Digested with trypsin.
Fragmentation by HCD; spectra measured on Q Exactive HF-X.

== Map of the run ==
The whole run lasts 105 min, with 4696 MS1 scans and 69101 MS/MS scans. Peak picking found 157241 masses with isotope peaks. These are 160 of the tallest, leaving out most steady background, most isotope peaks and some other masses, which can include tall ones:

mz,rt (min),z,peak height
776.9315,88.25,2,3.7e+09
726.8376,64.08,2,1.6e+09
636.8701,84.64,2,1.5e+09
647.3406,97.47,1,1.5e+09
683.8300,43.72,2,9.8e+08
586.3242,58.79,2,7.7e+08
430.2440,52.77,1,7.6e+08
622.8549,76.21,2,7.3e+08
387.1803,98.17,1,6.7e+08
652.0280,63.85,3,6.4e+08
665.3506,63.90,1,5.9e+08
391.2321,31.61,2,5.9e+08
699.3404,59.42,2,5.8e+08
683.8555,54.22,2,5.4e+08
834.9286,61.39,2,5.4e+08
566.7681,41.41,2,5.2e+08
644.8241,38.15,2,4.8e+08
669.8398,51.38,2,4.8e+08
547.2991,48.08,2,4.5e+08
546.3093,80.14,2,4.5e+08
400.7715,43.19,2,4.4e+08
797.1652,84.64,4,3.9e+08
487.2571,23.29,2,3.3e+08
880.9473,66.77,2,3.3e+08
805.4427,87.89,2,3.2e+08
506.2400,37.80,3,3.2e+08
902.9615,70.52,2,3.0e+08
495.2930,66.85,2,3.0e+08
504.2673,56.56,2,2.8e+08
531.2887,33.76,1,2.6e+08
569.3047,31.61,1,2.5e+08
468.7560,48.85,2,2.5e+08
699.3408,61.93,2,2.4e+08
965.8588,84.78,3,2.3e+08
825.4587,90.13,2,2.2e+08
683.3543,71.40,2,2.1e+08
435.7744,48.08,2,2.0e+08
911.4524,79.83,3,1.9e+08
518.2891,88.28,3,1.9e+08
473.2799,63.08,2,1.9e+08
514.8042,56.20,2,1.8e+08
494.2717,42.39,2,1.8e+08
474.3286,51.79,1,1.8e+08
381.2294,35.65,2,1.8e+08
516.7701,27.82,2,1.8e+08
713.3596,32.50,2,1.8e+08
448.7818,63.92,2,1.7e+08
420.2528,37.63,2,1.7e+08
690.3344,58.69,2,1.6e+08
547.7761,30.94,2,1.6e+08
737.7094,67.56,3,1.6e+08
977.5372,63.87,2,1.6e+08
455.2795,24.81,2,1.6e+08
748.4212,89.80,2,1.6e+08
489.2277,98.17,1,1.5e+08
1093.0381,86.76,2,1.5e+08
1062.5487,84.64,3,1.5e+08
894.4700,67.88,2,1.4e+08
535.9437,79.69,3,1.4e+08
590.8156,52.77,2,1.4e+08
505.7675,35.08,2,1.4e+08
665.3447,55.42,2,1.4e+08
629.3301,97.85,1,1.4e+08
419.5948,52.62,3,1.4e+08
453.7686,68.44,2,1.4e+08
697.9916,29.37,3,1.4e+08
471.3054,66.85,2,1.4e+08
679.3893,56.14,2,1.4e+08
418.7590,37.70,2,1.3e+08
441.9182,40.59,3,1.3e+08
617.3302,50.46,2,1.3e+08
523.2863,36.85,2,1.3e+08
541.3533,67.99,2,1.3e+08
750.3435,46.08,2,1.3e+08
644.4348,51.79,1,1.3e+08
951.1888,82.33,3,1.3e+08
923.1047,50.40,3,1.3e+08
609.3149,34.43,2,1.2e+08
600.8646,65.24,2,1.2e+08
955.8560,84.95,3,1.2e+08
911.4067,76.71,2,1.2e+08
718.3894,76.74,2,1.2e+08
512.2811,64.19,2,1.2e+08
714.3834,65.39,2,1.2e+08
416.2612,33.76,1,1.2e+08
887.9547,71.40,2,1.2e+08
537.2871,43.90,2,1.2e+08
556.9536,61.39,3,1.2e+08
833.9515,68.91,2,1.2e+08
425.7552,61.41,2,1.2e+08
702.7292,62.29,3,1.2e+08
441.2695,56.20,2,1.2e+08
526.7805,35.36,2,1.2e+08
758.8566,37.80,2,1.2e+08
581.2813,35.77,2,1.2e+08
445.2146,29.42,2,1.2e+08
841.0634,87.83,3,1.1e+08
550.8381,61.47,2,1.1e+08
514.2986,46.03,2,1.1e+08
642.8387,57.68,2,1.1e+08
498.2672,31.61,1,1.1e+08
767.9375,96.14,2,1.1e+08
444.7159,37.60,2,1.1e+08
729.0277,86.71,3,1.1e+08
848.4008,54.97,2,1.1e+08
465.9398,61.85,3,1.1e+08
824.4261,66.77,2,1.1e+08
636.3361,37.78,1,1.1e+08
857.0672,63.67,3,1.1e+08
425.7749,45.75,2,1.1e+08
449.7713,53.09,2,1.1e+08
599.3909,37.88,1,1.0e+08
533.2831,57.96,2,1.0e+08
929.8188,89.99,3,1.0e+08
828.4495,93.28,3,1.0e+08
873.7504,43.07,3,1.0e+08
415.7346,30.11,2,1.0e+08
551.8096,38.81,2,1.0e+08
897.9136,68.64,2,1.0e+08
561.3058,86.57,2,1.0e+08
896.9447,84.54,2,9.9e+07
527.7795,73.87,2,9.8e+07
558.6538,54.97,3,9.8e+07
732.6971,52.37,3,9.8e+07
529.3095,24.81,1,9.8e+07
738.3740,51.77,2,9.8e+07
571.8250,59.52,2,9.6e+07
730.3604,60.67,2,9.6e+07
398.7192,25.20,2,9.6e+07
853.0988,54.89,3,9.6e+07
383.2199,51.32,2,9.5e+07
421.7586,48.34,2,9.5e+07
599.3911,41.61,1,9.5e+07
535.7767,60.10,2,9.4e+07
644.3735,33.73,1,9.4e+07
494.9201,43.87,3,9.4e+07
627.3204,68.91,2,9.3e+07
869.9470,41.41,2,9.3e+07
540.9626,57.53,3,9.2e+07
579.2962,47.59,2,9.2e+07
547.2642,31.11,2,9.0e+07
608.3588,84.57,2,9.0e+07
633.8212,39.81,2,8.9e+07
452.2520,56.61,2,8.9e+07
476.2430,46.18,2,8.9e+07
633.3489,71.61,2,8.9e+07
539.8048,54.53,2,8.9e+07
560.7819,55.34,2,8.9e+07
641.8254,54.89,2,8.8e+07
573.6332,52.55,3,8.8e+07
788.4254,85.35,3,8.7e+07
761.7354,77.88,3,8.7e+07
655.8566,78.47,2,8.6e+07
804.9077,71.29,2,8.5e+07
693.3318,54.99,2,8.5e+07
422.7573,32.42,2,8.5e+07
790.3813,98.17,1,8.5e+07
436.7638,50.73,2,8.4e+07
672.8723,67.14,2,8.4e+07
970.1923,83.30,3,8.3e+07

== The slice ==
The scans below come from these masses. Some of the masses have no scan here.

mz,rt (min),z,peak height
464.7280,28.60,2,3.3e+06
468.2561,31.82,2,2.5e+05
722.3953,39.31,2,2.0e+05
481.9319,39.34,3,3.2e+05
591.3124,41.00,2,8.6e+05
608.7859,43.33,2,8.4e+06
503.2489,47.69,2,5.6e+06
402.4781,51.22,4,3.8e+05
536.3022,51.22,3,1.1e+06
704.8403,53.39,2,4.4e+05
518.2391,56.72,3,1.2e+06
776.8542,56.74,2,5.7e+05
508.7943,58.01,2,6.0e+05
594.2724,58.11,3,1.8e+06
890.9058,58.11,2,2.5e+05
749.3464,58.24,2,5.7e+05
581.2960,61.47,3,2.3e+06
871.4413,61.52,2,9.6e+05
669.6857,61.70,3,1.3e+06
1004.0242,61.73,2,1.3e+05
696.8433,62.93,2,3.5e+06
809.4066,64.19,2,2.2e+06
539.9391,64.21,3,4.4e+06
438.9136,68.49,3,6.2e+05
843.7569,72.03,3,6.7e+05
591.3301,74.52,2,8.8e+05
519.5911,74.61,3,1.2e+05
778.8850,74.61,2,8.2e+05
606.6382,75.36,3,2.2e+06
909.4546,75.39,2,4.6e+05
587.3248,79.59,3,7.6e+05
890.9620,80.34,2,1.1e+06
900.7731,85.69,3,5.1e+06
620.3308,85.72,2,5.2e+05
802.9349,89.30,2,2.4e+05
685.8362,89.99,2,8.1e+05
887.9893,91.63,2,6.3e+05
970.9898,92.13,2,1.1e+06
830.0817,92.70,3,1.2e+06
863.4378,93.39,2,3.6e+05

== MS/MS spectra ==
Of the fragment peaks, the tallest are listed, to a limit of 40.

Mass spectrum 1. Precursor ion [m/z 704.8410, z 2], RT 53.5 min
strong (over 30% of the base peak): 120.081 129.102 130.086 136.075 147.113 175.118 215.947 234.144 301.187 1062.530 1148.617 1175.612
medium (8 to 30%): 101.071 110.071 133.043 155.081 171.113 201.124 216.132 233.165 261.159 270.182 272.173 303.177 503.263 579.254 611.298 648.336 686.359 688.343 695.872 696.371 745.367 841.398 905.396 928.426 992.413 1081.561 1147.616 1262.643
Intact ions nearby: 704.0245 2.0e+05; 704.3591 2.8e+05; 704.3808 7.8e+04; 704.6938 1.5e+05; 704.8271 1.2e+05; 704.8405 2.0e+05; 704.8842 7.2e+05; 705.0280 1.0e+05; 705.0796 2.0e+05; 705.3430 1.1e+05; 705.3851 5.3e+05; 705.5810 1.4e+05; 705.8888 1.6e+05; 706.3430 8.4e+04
Assignments:
120.081	F immonium
175.118	y1
688.343	y6
133.043	C(cam) immonium
270.182	b3
928.426	y9-CH4SO
745.367	y7
841.398	y8-CH4SO
905.396	y8
171.113	b2
Suggested sequence: IGVFSC(+57.02)GPPAM(+15.99)TR 98%

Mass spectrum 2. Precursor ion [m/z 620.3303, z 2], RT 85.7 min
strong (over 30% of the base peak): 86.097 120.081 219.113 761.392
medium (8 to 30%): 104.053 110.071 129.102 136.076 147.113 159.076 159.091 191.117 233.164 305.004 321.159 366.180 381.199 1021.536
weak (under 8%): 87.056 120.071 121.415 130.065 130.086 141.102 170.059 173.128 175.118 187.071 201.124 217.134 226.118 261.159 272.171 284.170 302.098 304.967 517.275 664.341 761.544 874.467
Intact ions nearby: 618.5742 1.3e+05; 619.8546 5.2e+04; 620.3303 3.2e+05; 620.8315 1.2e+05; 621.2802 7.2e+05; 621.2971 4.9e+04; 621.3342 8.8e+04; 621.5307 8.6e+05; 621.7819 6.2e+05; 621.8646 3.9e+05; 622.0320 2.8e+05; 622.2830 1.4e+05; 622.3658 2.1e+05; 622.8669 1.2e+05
Assignments:
120.081	F immonium
761.392	y7
86.097	L/I immonium
219.113	b2
366.180	b3
191.117	a2
233.164	internal FL-CO
381.199	y7²⁺
1021.536	y9
159.076	internal TG
175.118	y1
874.467	y8
517.275	y5
261.159	internal FL
664.341	y6
272.171	y2
Suggested sequence: FAFLPFSTGPR 99%

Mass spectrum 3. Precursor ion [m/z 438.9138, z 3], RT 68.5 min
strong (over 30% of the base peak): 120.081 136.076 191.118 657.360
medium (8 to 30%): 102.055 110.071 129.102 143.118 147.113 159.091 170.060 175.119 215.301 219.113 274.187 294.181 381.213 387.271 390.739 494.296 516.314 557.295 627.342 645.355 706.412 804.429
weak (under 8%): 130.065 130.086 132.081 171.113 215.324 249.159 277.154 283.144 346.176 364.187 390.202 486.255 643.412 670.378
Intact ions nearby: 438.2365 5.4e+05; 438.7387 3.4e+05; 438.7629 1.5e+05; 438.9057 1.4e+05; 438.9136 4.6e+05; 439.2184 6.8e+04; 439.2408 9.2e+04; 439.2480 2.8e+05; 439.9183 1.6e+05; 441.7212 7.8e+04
Assignments:
557.295	b5
175.119	y1
645.355	y5
516.314	y4
102.055	E immonium
387.271	y3
274.187	y2
627.342	y5-H2O
670.378	b6
486.255	b4
Suggested sequence: KELDALEEIVR 99%

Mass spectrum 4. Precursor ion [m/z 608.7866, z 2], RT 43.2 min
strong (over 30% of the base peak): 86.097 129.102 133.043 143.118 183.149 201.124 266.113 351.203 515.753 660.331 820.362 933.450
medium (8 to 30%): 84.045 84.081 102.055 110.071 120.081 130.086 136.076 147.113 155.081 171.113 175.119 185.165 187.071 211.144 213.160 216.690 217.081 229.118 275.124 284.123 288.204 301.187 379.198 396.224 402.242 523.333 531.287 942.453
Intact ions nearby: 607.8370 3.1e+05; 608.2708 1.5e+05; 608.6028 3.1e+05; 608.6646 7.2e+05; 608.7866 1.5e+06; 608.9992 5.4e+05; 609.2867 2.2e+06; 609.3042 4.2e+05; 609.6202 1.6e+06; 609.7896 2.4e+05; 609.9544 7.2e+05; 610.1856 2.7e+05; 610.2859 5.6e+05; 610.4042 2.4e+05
Assignments:
820.362	y6
86.097	L/I immonium
266.113	b3-H2O
660.331	y5
515.753	y8²⁺
183.149	internal PL-CO
933.450	y7
133.043	C(cam) immonium
175.119	y1
531.287	y4
288.204	y2
402.242	y3
102.055	a1
379.198	b4-H2O
155.081	internal GP
211.144	internal PL
84.045	E-H2O immonium
187.071	b2
284.123	b3
Suggested sequence: EGPLC(+57.02)EENLR 99%

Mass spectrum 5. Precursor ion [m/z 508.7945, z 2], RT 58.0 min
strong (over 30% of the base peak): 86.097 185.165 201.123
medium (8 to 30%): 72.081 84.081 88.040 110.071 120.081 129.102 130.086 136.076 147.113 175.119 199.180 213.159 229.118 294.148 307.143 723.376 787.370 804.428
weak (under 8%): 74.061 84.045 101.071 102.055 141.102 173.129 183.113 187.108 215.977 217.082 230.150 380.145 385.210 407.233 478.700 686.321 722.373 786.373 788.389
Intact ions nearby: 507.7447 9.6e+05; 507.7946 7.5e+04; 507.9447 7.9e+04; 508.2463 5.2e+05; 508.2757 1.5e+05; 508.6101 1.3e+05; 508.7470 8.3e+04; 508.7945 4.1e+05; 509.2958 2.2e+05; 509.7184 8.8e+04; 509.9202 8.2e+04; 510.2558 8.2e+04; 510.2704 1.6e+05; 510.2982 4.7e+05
Assignments:
86.097	L/I immonium
185.165	a2
72.081	V immonium
129.102	y1-H2O
147.113	y1
84.081	K-NH3 immonium
804.428	y7
213.159	b2
130.086	y1-NH3
307.143	y2
84.045	E-H2O immonium
102.055	E immonium
385.210	internal AALE
Suggested sequence: LVAALEIC(+57.02)K 90%

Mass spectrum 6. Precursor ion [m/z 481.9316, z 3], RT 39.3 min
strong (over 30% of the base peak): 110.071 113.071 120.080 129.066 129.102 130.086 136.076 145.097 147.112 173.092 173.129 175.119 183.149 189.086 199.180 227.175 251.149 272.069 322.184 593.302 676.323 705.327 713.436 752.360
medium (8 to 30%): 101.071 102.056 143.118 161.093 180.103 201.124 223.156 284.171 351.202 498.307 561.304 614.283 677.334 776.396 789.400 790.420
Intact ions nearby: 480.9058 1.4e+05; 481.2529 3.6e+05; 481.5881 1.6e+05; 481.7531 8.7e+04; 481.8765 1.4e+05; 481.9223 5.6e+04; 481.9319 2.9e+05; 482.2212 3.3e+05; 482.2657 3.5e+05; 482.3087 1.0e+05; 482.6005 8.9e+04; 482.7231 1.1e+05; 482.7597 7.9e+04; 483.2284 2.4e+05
Assignments:
129.102	y1-H2O
147.112	y1
199.180	a2
110.071	H immonium
130.086	y1-NH3
227.175	b2
284.171	y2
498.307	y4
Suggested sequence: ILTSSSSGNVTLHK 90%

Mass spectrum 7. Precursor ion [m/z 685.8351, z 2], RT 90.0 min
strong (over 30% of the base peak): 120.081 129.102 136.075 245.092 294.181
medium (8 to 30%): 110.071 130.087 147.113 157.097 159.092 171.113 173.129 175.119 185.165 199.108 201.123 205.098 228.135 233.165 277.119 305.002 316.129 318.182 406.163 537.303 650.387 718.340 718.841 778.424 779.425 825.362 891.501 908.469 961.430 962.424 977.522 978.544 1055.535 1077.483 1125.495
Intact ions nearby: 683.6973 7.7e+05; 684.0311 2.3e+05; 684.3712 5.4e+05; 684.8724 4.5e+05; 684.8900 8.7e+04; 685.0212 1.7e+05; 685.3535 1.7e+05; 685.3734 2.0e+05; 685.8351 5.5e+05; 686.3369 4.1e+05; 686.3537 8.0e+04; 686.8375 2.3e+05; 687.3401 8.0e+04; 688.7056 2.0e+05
Assignments:
120.081	F immonium
129.102	y1-H2O
294.181	y2
316.129	b2
147.113	y1
908.469	y7
1077.483	b8
1055.535	y8
159.092	W immonium
130.087	y1-NH3
Suggested sequence: EWFLKEEDFK 70%

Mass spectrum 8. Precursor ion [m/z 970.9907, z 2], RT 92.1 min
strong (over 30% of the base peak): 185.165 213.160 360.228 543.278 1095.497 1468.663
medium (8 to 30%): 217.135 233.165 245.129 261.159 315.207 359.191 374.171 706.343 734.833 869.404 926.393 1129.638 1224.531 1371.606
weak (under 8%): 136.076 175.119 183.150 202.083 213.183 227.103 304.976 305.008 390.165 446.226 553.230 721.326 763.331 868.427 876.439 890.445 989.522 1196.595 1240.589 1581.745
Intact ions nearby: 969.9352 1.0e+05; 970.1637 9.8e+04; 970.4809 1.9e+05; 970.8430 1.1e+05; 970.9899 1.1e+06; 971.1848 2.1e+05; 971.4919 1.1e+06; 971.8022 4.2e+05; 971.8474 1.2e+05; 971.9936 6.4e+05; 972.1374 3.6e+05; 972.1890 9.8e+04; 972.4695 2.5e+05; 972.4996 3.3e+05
Assignments: nothing assigned
Suggested sequence: unassigned

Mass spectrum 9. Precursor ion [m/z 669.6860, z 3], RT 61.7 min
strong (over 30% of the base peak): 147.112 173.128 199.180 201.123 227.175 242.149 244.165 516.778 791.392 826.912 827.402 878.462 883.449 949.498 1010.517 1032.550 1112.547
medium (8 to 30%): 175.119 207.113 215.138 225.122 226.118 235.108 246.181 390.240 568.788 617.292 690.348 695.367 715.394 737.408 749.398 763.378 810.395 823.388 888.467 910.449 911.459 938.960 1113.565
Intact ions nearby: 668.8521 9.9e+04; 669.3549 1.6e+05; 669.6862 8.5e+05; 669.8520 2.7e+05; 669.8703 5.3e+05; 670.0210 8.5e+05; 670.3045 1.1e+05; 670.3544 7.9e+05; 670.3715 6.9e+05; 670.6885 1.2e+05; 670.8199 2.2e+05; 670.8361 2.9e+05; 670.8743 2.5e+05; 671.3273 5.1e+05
Assignments:
242.149	b2
883.449	y16²⁺
826.912	y15²⁺
791.392	y14²⁺
244.165	y4²⁺
147.112	y1
225.122	b2-NH3
246.181	y2
888.467	y8
938.960	y17-NH3²⁺
Suggested sequence: LQIASDESFKDATNLQVK 90%

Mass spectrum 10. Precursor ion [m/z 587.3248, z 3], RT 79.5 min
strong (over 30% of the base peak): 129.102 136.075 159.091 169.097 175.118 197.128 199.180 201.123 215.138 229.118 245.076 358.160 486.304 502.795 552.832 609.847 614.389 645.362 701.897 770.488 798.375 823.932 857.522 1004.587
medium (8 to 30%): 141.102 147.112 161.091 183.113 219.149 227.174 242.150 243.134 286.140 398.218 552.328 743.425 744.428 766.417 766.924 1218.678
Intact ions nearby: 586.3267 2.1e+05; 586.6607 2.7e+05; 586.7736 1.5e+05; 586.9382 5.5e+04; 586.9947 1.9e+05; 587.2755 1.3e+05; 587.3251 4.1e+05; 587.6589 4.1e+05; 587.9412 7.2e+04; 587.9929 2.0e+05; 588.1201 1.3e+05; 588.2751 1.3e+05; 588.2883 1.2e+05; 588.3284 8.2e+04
Assignments:
229.118	b2
857.522	y8
1004.587	y9
645.362	y12²⁺
358.160	b3
201.123	a2
486.304	y4
245.076	internal DE
770.488	y7
609.847	y11²⁺
175.118	y1
502.795	y9²⁺
215.138	internal LT
614.389	y5
701.897	y13²⁺
823.932	y15²⁺
197.128	internal LT-H2O
552.832	y10²⁺ iso1
552.328	y10²⁺
286.140	internal ADV
766.924	y14²⁺ iso1
1218.678	y11
766.417	y14²⁺
243.134	internal EL
Suggested sequence: IDELADVFSGVKPLTR 99%

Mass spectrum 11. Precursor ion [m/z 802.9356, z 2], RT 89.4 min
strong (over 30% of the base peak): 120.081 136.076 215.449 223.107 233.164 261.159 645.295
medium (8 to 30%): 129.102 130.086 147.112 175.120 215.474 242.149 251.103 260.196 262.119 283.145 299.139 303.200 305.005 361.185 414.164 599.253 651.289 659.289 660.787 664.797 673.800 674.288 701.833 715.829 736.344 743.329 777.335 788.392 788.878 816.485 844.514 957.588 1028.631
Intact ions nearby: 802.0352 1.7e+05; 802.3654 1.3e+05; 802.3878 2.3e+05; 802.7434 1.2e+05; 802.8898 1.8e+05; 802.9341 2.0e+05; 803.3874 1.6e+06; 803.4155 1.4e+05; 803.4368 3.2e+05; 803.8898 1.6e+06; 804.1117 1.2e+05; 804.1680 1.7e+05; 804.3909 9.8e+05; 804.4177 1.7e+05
Assignments:
136.076	Y immonium
223.107	a2
129.102	y1-H2O
414.164	b3
147.112	y1
251.103	b2
1028.631	y10
844.514	y8
303.200	y3
130.086	y1-NH3
957.588	y9
743.329	b6-H2O
Suggested sequence: SYYYAIIDLTVVGK 90%

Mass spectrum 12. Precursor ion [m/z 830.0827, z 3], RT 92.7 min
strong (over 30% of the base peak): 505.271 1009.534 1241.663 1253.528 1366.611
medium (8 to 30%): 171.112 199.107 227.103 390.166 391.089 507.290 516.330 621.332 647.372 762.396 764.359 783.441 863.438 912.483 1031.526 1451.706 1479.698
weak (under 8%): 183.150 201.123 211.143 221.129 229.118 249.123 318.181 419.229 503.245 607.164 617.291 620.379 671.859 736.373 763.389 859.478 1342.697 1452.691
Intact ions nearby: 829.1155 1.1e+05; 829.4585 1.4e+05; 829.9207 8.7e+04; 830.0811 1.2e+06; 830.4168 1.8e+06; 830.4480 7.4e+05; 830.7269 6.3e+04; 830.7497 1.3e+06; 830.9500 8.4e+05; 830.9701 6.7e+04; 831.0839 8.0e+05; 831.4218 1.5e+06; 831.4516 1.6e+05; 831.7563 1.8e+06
Assignments:
1009.534	y8
1253.528	b10
1366.611	b11
505.271	y8²⁺
762.396	b6
863.438	b7
783.441	y6
647.372	b5
1479.698	b12
516.330	b4
764.359	internal PEYLNF
227.103	internal PE
912.483	y7
1451.706	a12
390.166	internal PEY
507.290	y4
391.089	internal C(+57.02)DD
199.107	internal PE-CO
183.150	internal IP-CO
620.379	y5
617.291	internal PEYLN
201.123	internal DL-CO
229.118	internal DL
211.143	internal IP
Suggested sequence: RVFIMDTC(+57.02)DDLIPEYLNFVK 99%
Probably mixed in: AVFTPINNLESLWR [z=2] - b2 171.112, b3 318.181, b4 419.229, y8 1031.526, y10 1241.663

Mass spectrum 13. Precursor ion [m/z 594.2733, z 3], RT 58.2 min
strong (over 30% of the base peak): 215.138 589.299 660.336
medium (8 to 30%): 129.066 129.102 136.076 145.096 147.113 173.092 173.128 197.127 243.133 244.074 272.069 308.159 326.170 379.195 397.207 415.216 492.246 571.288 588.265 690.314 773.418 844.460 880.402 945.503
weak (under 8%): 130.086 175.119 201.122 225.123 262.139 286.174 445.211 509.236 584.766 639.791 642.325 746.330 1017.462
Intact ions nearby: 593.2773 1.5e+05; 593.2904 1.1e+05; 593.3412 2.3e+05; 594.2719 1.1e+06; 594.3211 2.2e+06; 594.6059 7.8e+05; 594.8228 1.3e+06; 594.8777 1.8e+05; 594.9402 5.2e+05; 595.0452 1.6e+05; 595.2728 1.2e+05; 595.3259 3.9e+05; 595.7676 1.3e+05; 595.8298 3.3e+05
Assignments:
880.402	y8
588.265	prec-H2O³⁺
129.102	y1-H2O
272.069	b2-NH3
690.314	y12²⁺
147.113	y1
173.092	y3-H2O²⁺
509.236	y9²⁺
1017.462	y9
584.766	b10-H2O²⁺
262.139	y2
746.330	b6-H2O
130.086	y1-NH3
639.791	y11²⁺
Suggested sequence: QC(+57.02)LTNFHGLDMTTDK 90%
Probably mixed in: EITALAPPTM(+15.99)K [z=2] - b2 243.133, b4 415.216, y4 492.246, y5 589.299, y6 660.336, y7 773.418, y8 844.460, y9 945.503

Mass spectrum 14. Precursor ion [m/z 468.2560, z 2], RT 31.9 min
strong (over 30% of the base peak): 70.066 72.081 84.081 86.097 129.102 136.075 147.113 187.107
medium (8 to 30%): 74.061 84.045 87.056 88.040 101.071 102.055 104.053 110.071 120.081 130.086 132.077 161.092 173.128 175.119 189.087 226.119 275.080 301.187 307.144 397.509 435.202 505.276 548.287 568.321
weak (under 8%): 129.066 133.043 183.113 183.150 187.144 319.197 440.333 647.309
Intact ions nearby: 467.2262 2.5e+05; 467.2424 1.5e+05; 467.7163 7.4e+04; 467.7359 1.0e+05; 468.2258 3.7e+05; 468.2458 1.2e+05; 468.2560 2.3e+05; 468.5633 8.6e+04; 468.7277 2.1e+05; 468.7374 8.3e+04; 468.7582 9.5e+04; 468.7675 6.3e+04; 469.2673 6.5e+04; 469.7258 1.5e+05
Assignments:
86.097	L/I immonium
129.102	y1-H2O
72.081	V immonium
84.081	K-NH3 immonium
147.113	y1
88.040	D immonium
130.086	y1-NH3
74.061	a1
161.092	a2
189.087	b2
301.187	y3-H2O
319.197	y3
Suggested sequence: TSVDTITAK 35%

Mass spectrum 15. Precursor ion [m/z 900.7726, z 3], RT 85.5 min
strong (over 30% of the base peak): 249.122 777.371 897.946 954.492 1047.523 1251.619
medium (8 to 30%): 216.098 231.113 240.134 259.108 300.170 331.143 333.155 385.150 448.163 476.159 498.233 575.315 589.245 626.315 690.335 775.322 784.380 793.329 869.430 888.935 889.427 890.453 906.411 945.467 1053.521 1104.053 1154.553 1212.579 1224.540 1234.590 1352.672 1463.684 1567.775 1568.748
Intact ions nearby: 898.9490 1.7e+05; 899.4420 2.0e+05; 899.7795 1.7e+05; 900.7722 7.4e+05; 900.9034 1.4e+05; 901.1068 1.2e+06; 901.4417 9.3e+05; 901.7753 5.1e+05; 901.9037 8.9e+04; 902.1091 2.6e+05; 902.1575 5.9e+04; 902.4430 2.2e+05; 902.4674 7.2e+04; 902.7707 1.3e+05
Assignments:
1251.619	y11
897.946	y17²⁺
777.371	y7
954.492	y18²⁺
249.122	a2
1047.523	y19²⁺
476.159	b4-H2O
1352.672	y12
575.315	y5
890.453	y8
626.315	y11²⁺
775.322	b6-H2O
589.245	b5-H2O
1567.775	y14
259.108	b2-H2O
1053.521	y9
889.427	y17-NH3²⁺
945.467	y18-H2O²⁺
300.170	internal LW
1154.553	y10
690.335	y6
784.380	y14²⁺
1104.053	y20²⁺
1234.590	y11-NH3
331.143	internal GC(+57.02)L
216.098	internal SQ
793.329	b6
906.411	b7
888.935	y17-H2O²⁺
1463.684	y13-NH3
869.430	y16²⁺
1212.579	y22²⁺
Suggested sequence: EFGC(+57.02)LWLGGLSQTPTYLSDGNKEK 99%

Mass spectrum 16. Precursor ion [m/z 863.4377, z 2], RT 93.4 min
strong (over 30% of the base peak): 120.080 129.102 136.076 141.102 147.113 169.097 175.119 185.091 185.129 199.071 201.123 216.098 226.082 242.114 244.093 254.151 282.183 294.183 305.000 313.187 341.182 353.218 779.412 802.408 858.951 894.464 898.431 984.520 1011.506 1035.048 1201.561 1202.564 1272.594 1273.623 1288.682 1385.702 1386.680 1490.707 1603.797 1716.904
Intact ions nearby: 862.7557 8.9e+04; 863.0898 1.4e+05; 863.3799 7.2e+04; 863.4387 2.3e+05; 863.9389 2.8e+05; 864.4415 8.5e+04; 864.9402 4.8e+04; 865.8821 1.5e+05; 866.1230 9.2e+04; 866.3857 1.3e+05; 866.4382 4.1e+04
Assignments:
313.187	a4
120.080	F immonium
242.114	b3
1272.594	y11
341.182	b4
129.102	y1-H2O
984.520	y8
1385.702	y12
1202.564	y10 iso1
147.113	y1
254.151	internal PGV
1201.561	y10
294.183	y2
185.091	b2
Suggested sequence: SPGVLAGC(+57.02)PFFEAVFK 99%

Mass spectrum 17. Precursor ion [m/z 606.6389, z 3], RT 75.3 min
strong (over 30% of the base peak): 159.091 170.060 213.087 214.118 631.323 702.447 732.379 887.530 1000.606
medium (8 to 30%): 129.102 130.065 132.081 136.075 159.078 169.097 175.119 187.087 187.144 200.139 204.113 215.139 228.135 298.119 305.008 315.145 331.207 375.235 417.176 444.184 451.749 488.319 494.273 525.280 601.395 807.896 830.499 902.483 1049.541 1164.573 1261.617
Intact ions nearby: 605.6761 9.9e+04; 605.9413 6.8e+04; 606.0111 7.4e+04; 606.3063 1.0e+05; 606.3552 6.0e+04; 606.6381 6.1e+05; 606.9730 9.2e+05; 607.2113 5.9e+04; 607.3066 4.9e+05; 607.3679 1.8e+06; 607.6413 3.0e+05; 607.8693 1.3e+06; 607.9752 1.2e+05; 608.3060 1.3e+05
Assignments:
159.091	W immonium
631.323	y5
732.379	y6
213.087	internal PD
902.483	y8
525.280	y9²⁺
187.144	internal IT-CO
215.139	internal IT
1261.617	y11
175.119	y1
1049.541	y9
494.273	y4
298.119	b2-NH3
1164.573	y10
136.075	Y immonium
331.207	y3
444.184	b3
451.749	y8²⁺
315.145	b2
417.176	internal PDFG
807.896	y14-NH3²⁺
Suggested sequence: WQELPDFGITHYGVR 99%
Probably mixed in: VNIGQTILSIR [z=2] - b2 214.118, y3 375.235, y4 488.319, y6 702.447, y8 887.530, y9 1000.606

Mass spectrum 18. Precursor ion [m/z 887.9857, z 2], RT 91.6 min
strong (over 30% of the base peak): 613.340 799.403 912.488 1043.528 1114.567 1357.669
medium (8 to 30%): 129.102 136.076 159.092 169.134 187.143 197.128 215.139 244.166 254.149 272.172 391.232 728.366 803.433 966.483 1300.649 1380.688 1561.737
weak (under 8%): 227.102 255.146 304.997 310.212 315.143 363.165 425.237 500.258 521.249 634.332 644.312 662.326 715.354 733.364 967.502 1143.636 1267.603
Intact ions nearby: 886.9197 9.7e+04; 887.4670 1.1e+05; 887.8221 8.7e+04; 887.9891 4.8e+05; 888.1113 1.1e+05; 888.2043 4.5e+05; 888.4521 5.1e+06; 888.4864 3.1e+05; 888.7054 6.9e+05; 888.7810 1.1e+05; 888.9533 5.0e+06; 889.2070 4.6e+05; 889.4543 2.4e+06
Assignments:
803.433	y7
136.076	Y immonium
244.166	y2
1380.688	y12
966.483	y8
129.102	y1-H2O
1267.603	y11
Suggested sequence: VVPVLDSVYPFSDLPK 80%

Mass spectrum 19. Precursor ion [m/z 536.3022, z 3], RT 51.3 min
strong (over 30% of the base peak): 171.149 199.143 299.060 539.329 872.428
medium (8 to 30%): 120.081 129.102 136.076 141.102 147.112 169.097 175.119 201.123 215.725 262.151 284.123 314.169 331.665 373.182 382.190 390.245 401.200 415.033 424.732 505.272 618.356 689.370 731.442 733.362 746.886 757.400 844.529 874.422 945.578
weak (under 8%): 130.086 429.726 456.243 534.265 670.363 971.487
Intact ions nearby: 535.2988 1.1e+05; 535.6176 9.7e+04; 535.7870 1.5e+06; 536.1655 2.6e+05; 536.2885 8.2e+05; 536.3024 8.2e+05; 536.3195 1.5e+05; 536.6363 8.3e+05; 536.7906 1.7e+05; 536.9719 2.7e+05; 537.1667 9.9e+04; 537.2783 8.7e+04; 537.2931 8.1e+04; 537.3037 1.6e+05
Assignments:
390.245	y3
731.442	y6
618.356	y5
382.190	b7²⁺
505.272	y4
129.102	y1-H2O
331.665	b6²⁺
373.182	b7-H2O²⁺
284.123	b3
141.102	a2
945.578	y8
844.529	y7
147.112	y1
169.097	b2
534.265	b5
130.086	y1-NH3
429.726	b8-H2O²⁺
Suggested sequence: PADLHQTLLIDSRK 99%

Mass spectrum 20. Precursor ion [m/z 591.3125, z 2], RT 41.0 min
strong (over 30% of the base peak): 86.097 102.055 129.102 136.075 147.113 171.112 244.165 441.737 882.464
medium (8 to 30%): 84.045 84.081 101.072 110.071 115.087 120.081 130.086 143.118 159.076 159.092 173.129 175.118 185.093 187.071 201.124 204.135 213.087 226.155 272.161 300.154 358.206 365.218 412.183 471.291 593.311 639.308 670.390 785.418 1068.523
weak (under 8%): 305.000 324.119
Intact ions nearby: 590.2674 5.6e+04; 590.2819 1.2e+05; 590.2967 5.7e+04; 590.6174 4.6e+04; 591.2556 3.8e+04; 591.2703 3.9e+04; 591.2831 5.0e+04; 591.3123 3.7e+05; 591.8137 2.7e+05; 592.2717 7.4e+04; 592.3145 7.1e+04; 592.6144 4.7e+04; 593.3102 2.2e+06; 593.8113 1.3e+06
Assignments:
86.097	L/I immonium
441.737	y8²⁺
171.112	b2
882.464	y8
102.055	E immonium
129.102	y1-H2O
244.165	y2
147.113	y1
785.418	y7
84.081	K-NH3 immonium
670.390	y6
84.045	E-H2O immonium
300.154	b3
187.071	internal GE
130.086	y1-NH3
358.206	y3
213.087	internal PD
471.291	y4
143.118	a2
412.183	internal PDAQ
639.308	internal PDAQLN
1068.523	y10
185.093	internal PD-CO
101.072	Q immonium
159.076	internal GE-CO
226.155	y2-H2O
272.161	a3
Suggested sequence: LGEPDAQLNPK 99%

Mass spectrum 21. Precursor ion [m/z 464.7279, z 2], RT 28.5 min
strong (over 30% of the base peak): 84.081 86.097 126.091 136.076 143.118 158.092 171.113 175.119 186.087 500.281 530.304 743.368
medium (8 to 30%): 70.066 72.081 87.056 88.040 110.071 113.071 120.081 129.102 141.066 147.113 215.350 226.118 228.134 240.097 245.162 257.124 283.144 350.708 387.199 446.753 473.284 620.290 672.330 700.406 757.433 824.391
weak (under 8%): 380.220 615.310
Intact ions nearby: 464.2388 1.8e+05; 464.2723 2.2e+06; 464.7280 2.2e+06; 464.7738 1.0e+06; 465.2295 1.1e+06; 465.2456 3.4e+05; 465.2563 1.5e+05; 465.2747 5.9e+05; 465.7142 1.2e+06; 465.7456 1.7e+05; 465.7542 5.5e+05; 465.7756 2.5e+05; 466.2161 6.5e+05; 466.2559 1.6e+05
Assignments:
158.092	a2
86.097	L/I immonium
186.087	b2
175.119	y1
500.281	y4
743.368	y7
672.330	y6
88.040	D immonium
387.199	y3
70.066	P immonium
257.124	b3
87.056	a1
240.097	b3-NH3
615.310	y5
Suggested sequence: NAAGDLPDR 99%

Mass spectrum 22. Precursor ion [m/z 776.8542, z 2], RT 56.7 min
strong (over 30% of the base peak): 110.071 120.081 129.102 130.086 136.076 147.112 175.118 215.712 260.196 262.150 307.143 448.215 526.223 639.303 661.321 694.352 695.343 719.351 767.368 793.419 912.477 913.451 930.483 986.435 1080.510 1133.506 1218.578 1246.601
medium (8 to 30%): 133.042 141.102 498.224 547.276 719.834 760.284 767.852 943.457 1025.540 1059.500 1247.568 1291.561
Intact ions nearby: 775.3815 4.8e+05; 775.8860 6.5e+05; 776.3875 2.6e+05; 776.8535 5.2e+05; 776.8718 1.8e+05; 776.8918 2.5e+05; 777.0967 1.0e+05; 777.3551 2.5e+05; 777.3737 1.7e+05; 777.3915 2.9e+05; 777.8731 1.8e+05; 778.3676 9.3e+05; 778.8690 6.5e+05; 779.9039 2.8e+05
Assignments:
694.352	y6
120.081	F immonium
110.071	H immonium
175.118	y1
912.477	y8-H2O
262.150	y2
930.483	y8
1246.601	y11-NH3
448.215	y4
719.351	y13²⁺
793.419	y7
913.451	y8-NH3
760.284	b7
767.852	prec-H2O²⁺
1291.561	b12
547.276	y5
Suggested sequence: DSSGFEHVFVGESR 99%

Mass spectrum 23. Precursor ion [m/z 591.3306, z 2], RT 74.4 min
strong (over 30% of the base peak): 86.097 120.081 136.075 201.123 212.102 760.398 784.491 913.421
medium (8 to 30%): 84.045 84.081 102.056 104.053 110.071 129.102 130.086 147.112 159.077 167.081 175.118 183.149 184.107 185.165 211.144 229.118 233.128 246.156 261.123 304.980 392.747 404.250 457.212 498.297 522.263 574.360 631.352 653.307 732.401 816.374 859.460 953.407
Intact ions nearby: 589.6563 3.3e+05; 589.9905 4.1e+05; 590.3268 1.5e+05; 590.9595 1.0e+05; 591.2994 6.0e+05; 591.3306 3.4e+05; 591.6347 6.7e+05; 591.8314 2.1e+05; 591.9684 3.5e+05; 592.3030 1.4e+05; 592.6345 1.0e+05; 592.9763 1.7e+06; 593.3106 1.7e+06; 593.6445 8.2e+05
Assignments:
86.097	L/I immonium
784.491	y8
760.398	b8-H2O
129.102	y1-H2O
498.297	y10²⁺
147.112	y1
574.360	y6
159.077	a2
84.081	K-NH3 immonium
392.747	y8²⁺
130.086	y1-NH3
404.250	y4
Suggested sequence: DAPNPLGILGSK 90%

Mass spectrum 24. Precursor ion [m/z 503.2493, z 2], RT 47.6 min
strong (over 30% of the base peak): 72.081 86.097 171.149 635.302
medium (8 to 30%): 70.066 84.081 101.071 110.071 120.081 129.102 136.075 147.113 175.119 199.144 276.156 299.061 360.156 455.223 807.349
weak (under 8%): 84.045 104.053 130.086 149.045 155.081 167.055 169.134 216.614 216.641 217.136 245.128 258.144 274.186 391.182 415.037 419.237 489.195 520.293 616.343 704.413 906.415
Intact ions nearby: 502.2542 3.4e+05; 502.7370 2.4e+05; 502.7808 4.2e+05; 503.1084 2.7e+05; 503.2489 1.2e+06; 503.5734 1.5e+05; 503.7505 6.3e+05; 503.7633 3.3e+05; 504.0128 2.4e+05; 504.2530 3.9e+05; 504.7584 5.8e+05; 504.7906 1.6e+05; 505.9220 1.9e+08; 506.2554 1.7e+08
Assignments:
171.149	a2
72.081	V immonium
635.302	y5
199.144	b2
807.349	y7
70.066	P immonium
129.102	y1-H2O
120.081	F immonium
147.113	y1
360.156	internal DPF
276.156	y2
84.081	K-NH3 immonium
391.182	y3
906.415	y8
258.144	y2-H2O
84.045	E-H2O immonium
489.195	internal PFDE
130.086	y1-NH3
245.128	internal PF
Suggested sequence: VVGDPFDEK 99%

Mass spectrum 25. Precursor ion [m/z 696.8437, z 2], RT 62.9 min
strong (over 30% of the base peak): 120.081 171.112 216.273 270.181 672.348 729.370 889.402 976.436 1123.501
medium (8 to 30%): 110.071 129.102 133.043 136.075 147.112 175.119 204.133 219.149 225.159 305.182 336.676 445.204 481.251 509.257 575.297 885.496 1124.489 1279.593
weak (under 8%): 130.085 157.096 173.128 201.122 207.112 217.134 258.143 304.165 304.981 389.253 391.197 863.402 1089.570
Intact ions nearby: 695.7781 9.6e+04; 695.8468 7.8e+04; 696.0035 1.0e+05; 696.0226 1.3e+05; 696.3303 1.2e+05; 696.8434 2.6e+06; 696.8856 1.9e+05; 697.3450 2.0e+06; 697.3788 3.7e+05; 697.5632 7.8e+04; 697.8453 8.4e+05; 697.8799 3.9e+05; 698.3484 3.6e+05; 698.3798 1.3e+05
Against scan 1, this peptide measures about 15.99 Da lighter. Shared peaks include that scan's b2, b3 and y1. Moved by the same mass: that scan's y6 to 672.348, y7 to 729.370, y8 to 889.402.
Assignments:
976.436	y9
729.370	y7
889.402	y8
1123.501	y10
120.081	F immonium
672.348	y6
171.112	b2
270.181	b3
129.102	internal GV-CO
175.119	y1
1279.593	y12
336.676	y6²⁺
445.204	y8²⁺
575.297	y5
133.043	C(cam) immonium
157.096	internal GV
304.165	internal GVF
391.197	internal GVFS
Suggested sequence: IGVFSC(+57.02)GPPAMTR 99%

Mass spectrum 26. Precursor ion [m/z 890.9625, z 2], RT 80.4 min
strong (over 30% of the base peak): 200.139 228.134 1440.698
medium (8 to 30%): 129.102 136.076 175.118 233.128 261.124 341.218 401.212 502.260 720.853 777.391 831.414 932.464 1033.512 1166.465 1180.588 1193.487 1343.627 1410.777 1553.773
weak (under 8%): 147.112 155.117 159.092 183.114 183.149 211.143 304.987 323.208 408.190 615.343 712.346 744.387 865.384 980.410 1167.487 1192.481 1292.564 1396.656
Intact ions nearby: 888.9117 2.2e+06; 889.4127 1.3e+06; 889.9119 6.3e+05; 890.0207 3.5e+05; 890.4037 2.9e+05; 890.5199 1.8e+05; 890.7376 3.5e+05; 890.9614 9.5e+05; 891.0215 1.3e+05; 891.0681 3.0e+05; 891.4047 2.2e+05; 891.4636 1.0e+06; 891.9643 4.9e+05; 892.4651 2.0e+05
Assignments:
1440.698	y12
200.139	a2
228.134	b2
341.218	b3
1033.512	y9
1180.588	y10
261.124	internal PY
233.128	internal PY-CO
720.853	y12²⁺
932.464	y8
136.076	Y immonium
831.414	y7
175.118	y1
401.212	y3
1343.627	y11
1553.773	y13
502.260	y4
777.391	y13²⁺
211.143	internal LP
615.343	y5
408.190	internal PYF
712.346	y12-NH3²⁺
744.387	y6
183.149	internal LP-CO
323.208	b3-H2O
Suggested sequence: NILPYFTTSEITPER 99%

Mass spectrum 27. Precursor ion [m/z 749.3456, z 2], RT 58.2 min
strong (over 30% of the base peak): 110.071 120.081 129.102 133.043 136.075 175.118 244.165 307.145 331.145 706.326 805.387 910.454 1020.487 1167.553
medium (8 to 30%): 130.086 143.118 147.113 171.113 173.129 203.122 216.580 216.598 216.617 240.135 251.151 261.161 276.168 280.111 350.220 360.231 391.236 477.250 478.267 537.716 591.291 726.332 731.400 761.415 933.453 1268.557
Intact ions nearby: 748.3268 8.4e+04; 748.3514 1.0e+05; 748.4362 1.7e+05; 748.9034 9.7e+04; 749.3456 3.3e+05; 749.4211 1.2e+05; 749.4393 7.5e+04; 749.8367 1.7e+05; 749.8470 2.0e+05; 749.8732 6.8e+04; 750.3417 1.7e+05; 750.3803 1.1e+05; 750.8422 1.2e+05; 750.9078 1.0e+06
Assignments:
133.043	C(cam) immonium
1020.487	y9
120.081	F immonium
129.102	y1-H2O
307.145	y2
331.145	b3
1167.553	y10
706.326	y6
805.387	y7
147.113	y1
143.118	a2
130.086	y1-NH3
171.113	b2
933.453	y8
477.250	y4
591.291	y5
Suggested sequence: GLC(+57.02)FSQVDNGIC(+57.02)K 99%

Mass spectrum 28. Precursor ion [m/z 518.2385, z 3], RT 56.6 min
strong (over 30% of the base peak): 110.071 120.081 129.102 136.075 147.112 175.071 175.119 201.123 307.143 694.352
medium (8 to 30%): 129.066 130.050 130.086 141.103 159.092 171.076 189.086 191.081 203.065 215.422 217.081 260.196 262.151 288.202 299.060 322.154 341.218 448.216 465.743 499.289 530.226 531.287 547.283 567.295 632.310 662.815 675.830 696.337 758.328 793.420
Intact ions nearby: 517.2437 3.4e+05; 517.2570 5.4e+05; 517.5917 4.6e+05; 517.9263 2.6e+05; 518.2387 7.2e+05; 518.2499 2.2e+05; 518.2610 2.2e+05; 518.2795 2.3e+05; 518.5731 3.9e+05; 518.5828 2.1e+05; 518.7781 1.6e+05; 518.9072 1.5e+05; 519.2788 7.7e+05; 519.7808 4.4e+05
The same neutral mass as scan 22, at another charge and at about the same time. The peaks in common include scan 22's y1, y2, y4, y5, y6 and y7.
Assignments:
120.081	F immonium
694.352	y6
175.071	a2
110.071	H immonium
175.119	y1
448.216	y4
793.420	y7
262.151	y2
675.830	y12²⁺
547.283	y5
465.743	y8²⁺
632.310	y11²⁺
189.086	internal ES-CO
203.065	b2
217.081	internal ES
Suggested sequence: DSSGFEHVFVGESR 99%

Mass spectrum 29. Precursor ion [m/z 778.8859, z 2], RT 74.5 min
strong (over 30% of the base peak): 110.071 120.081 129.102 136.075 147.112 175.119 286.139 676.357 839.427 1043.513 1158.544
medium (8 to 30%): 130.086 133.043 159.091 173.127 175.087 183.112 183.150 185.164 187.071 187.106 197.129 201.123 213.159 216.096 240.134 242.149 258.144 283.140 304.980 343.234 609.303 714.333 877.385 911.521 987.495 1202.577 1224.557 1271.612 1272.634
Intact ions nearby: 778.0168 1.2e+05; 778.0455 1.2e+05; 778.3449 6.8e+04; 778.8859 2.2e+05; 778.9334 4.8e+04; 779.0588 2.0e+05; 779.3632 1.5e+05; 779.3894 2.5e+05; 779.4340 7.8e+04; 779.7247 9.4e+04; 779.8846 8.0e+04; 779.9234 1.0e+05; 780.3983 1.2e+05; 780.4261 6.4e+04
Assignments:
1158.544	y10
120.081	F immonium
286.139	b3
1043.513	y9
839.427	y7
175.119	y1
136.075	Y immonium
676.357	y6
185.164	internal VI-CO
187.071	b2
258.144	a3
1271.612	y11
213.159	internal VI
Suggested sequence: ADVIDGFYSTALER 99%

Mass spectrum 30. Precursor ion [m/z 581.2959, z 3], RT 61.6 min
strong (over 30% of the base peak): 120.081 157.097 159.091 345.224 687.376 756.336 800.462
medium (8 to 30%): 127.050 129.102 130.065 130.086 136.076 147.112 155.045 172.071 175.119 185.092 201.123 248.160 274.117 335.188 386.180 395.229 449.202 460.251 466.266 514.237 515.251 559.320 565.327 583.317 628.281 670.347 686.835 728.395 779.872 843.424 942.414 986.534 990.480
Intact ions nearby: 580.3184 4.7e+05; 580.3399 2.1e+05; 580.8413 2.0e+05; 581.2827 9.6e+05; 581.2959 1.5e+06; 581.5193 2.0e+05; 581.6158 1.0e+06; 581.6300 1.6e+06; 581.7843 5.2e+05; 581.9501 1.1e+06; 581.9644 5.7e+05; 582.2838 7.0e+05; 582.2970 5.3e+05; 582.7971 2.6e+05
Assignments:
159.091	W immonium
687.376	y6
756.336	b6
800.462	y7
345.224	y3
942.414	b7
460.251	y4
559.320	y5
670.347	y6-NH3
514.237	b4
175.119	y1
986.534	y8
628.281	b5
335.188	y6-H2O²⁺
386.180	b3
Suggested sequence: RNDQNQWIQVDLGR 99%

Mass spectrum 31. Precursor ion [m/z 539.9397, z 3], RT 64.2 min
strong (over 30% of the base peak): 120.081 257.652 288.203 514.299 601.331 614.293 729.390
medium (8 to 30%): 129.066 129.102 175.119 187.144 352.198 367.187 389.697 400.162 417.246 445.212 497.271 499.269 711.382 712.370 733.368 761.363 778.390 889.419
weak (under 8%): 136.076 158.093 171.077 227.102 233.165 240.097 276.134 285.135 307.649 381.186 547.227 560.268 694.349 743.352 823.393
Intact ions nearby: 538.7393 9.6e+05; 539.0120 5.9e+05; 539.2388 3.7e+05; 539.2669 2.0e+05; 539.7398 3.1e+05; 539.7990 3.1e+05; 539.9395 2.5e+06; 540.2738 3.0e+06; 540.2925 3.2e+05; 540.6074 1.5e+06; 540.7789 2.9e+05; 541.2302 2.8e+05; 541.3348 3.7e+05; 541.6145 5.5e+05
Assignments:
514.299	y4
120.081	F immonium
601.331	y5
288.203	y2
614.293	b5
257.652	y4²⁺
729.390	y6
175.119	y1
352.198	b3
761.363	b6
400.162	internal HFD
889.419	b7
712.370	y6-NH3
187.144	a2
417.246	y3
445.212	b7²⁺
711.382	y6-H2O
499.269	b4
733.368	a6
497.271	y4-NH3
381.186	b6²⁺
227.102	internal PE
285.135	internal HF
307.649	b5²⁺
743.352	b6-H2O
547.227	internal HFDF
158.093	y1-NH3
276.134	internal FQ
Suggested sequence: TLHFDFQQSPELR 99%

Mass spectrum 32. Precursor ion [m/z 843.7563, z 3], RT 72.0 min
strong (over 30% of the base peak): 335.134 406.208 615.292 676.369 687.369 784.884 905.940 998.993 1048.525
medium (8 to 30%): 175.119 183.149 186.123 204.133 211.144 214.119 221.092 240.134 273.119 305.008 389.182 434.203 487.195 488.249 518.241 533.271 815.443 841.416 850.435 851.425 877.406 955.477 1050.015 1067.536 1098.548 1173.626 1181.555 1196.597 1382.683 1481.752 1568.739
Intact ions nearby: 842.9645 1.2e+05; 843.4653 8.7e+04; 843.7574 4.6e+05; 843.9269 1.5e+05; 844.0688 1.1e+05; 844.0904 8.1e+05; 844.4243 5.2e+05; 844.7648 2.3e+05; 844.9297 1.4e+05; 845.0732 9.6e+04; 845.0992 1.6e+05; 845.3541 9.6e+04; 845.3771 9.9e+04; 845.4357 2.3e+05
Assignments:
615.292	y6
1048.525	y19²⁺
998.993	y18²⁺
335.134	b3
406.208	a4
905.940	y16²⁺
784.884	y14²⁺
955.477	y17²⁺
434.203	b4
841.416	y15²⁺
221.092	b2
186.123	y2-H2O
214.119	internal NV
183.149	internal IP-CO
518.241	y5
533.271	b5
1568.739	y14
211.144	internal IP
204.133	y2
Suggested sequence: YGNVVSVEIPRPTPEFEPPGC(+57.02)GK 99%

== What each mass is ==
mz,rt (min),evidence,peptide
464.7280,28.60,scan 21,NAAGDLPDR
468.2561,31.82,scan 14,TSVDTITAK (only a guess)
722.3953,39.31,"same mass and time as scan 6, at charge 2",ILTSSSSGNVTLHK
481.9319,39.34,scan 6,ILTSSSSGNVTLHK
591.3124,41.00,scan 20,LGEPDAQLNPK
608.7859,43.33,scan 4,EGPLC(+57.02)EENLR
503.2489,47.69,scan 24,VVGDPFDEK
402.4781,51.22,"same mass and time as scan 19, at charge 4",PADLHQTLLIDSRK
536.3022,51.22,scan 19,PADLHQTLLIDSRK
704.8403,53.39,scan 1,IGVFSC(+57.02)GPPAM(+15.99)TR
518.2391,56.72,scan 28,DSSGFEHVFVGESR
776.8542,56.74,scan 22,DSSGFEHVFVGESR
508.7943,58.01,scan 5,LVAALEIC(+57.02)K
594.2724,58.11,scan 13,QC(+57.02)LTNFHGLDMTTDK
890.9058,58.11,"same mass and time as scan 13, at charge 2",QC(+57.02)LTNFHGLDMTTDK
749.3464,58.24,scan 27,GLC(+57.02)FSQVDNGIC(+57.02)K
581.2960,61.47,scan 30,RNDQNQWIQVDLGR
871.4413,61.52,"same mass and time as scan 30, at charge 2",RNDQNQWIQVDLGR
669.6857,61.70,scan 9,LQIASDESFKDATNLQVK
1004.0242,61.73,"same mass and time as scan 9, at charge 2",LQIASDESFKDATNLQVK
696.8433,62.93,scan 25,IGVFSC(+57.02)GPPAMTR
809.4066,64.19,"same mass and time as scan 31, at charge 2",TLHFDFQQSPELR
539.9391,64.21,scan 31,TLHFDFQQSPELR
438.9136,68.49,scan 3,KELDALEEIVR
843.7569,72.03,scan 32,YGNVVSVEIPRPTPEFEPPGC(+57.02)GK
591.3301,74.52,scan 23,DAPNPLGILGSK
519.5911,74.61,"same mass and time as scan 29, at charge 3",ADVIDGFYSTALER
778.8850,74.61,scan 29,ADVIDGFYSTALER
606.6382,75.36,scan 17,WQELPDFGITHYGVR
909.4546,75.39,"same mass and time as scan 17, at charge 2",WQELPDFGITHYGVR
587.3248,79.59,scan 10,IDELADVFSGVKPLTR
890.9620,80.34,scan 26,NILPYFTTSEITPER
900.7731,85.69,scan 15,EFGC(+57.02)LWLGGLSQTPTYLSDGNKEK
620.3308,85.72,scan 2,FAFLPFSTGPR
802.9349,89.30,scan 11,SYYYAIIDLTVVGK
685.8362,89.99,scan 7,EWFLKEEDFK (uncertain)
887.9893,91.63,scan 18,VVPVLDSVYPFSDLPK (uncertain)
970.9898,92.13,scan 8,no label
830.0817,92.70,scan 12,RVFIMDTC(+57.02)DDLIPEYLNFVK
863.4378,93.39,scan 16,SPGVLAGC(+57.02)PFFEAVFK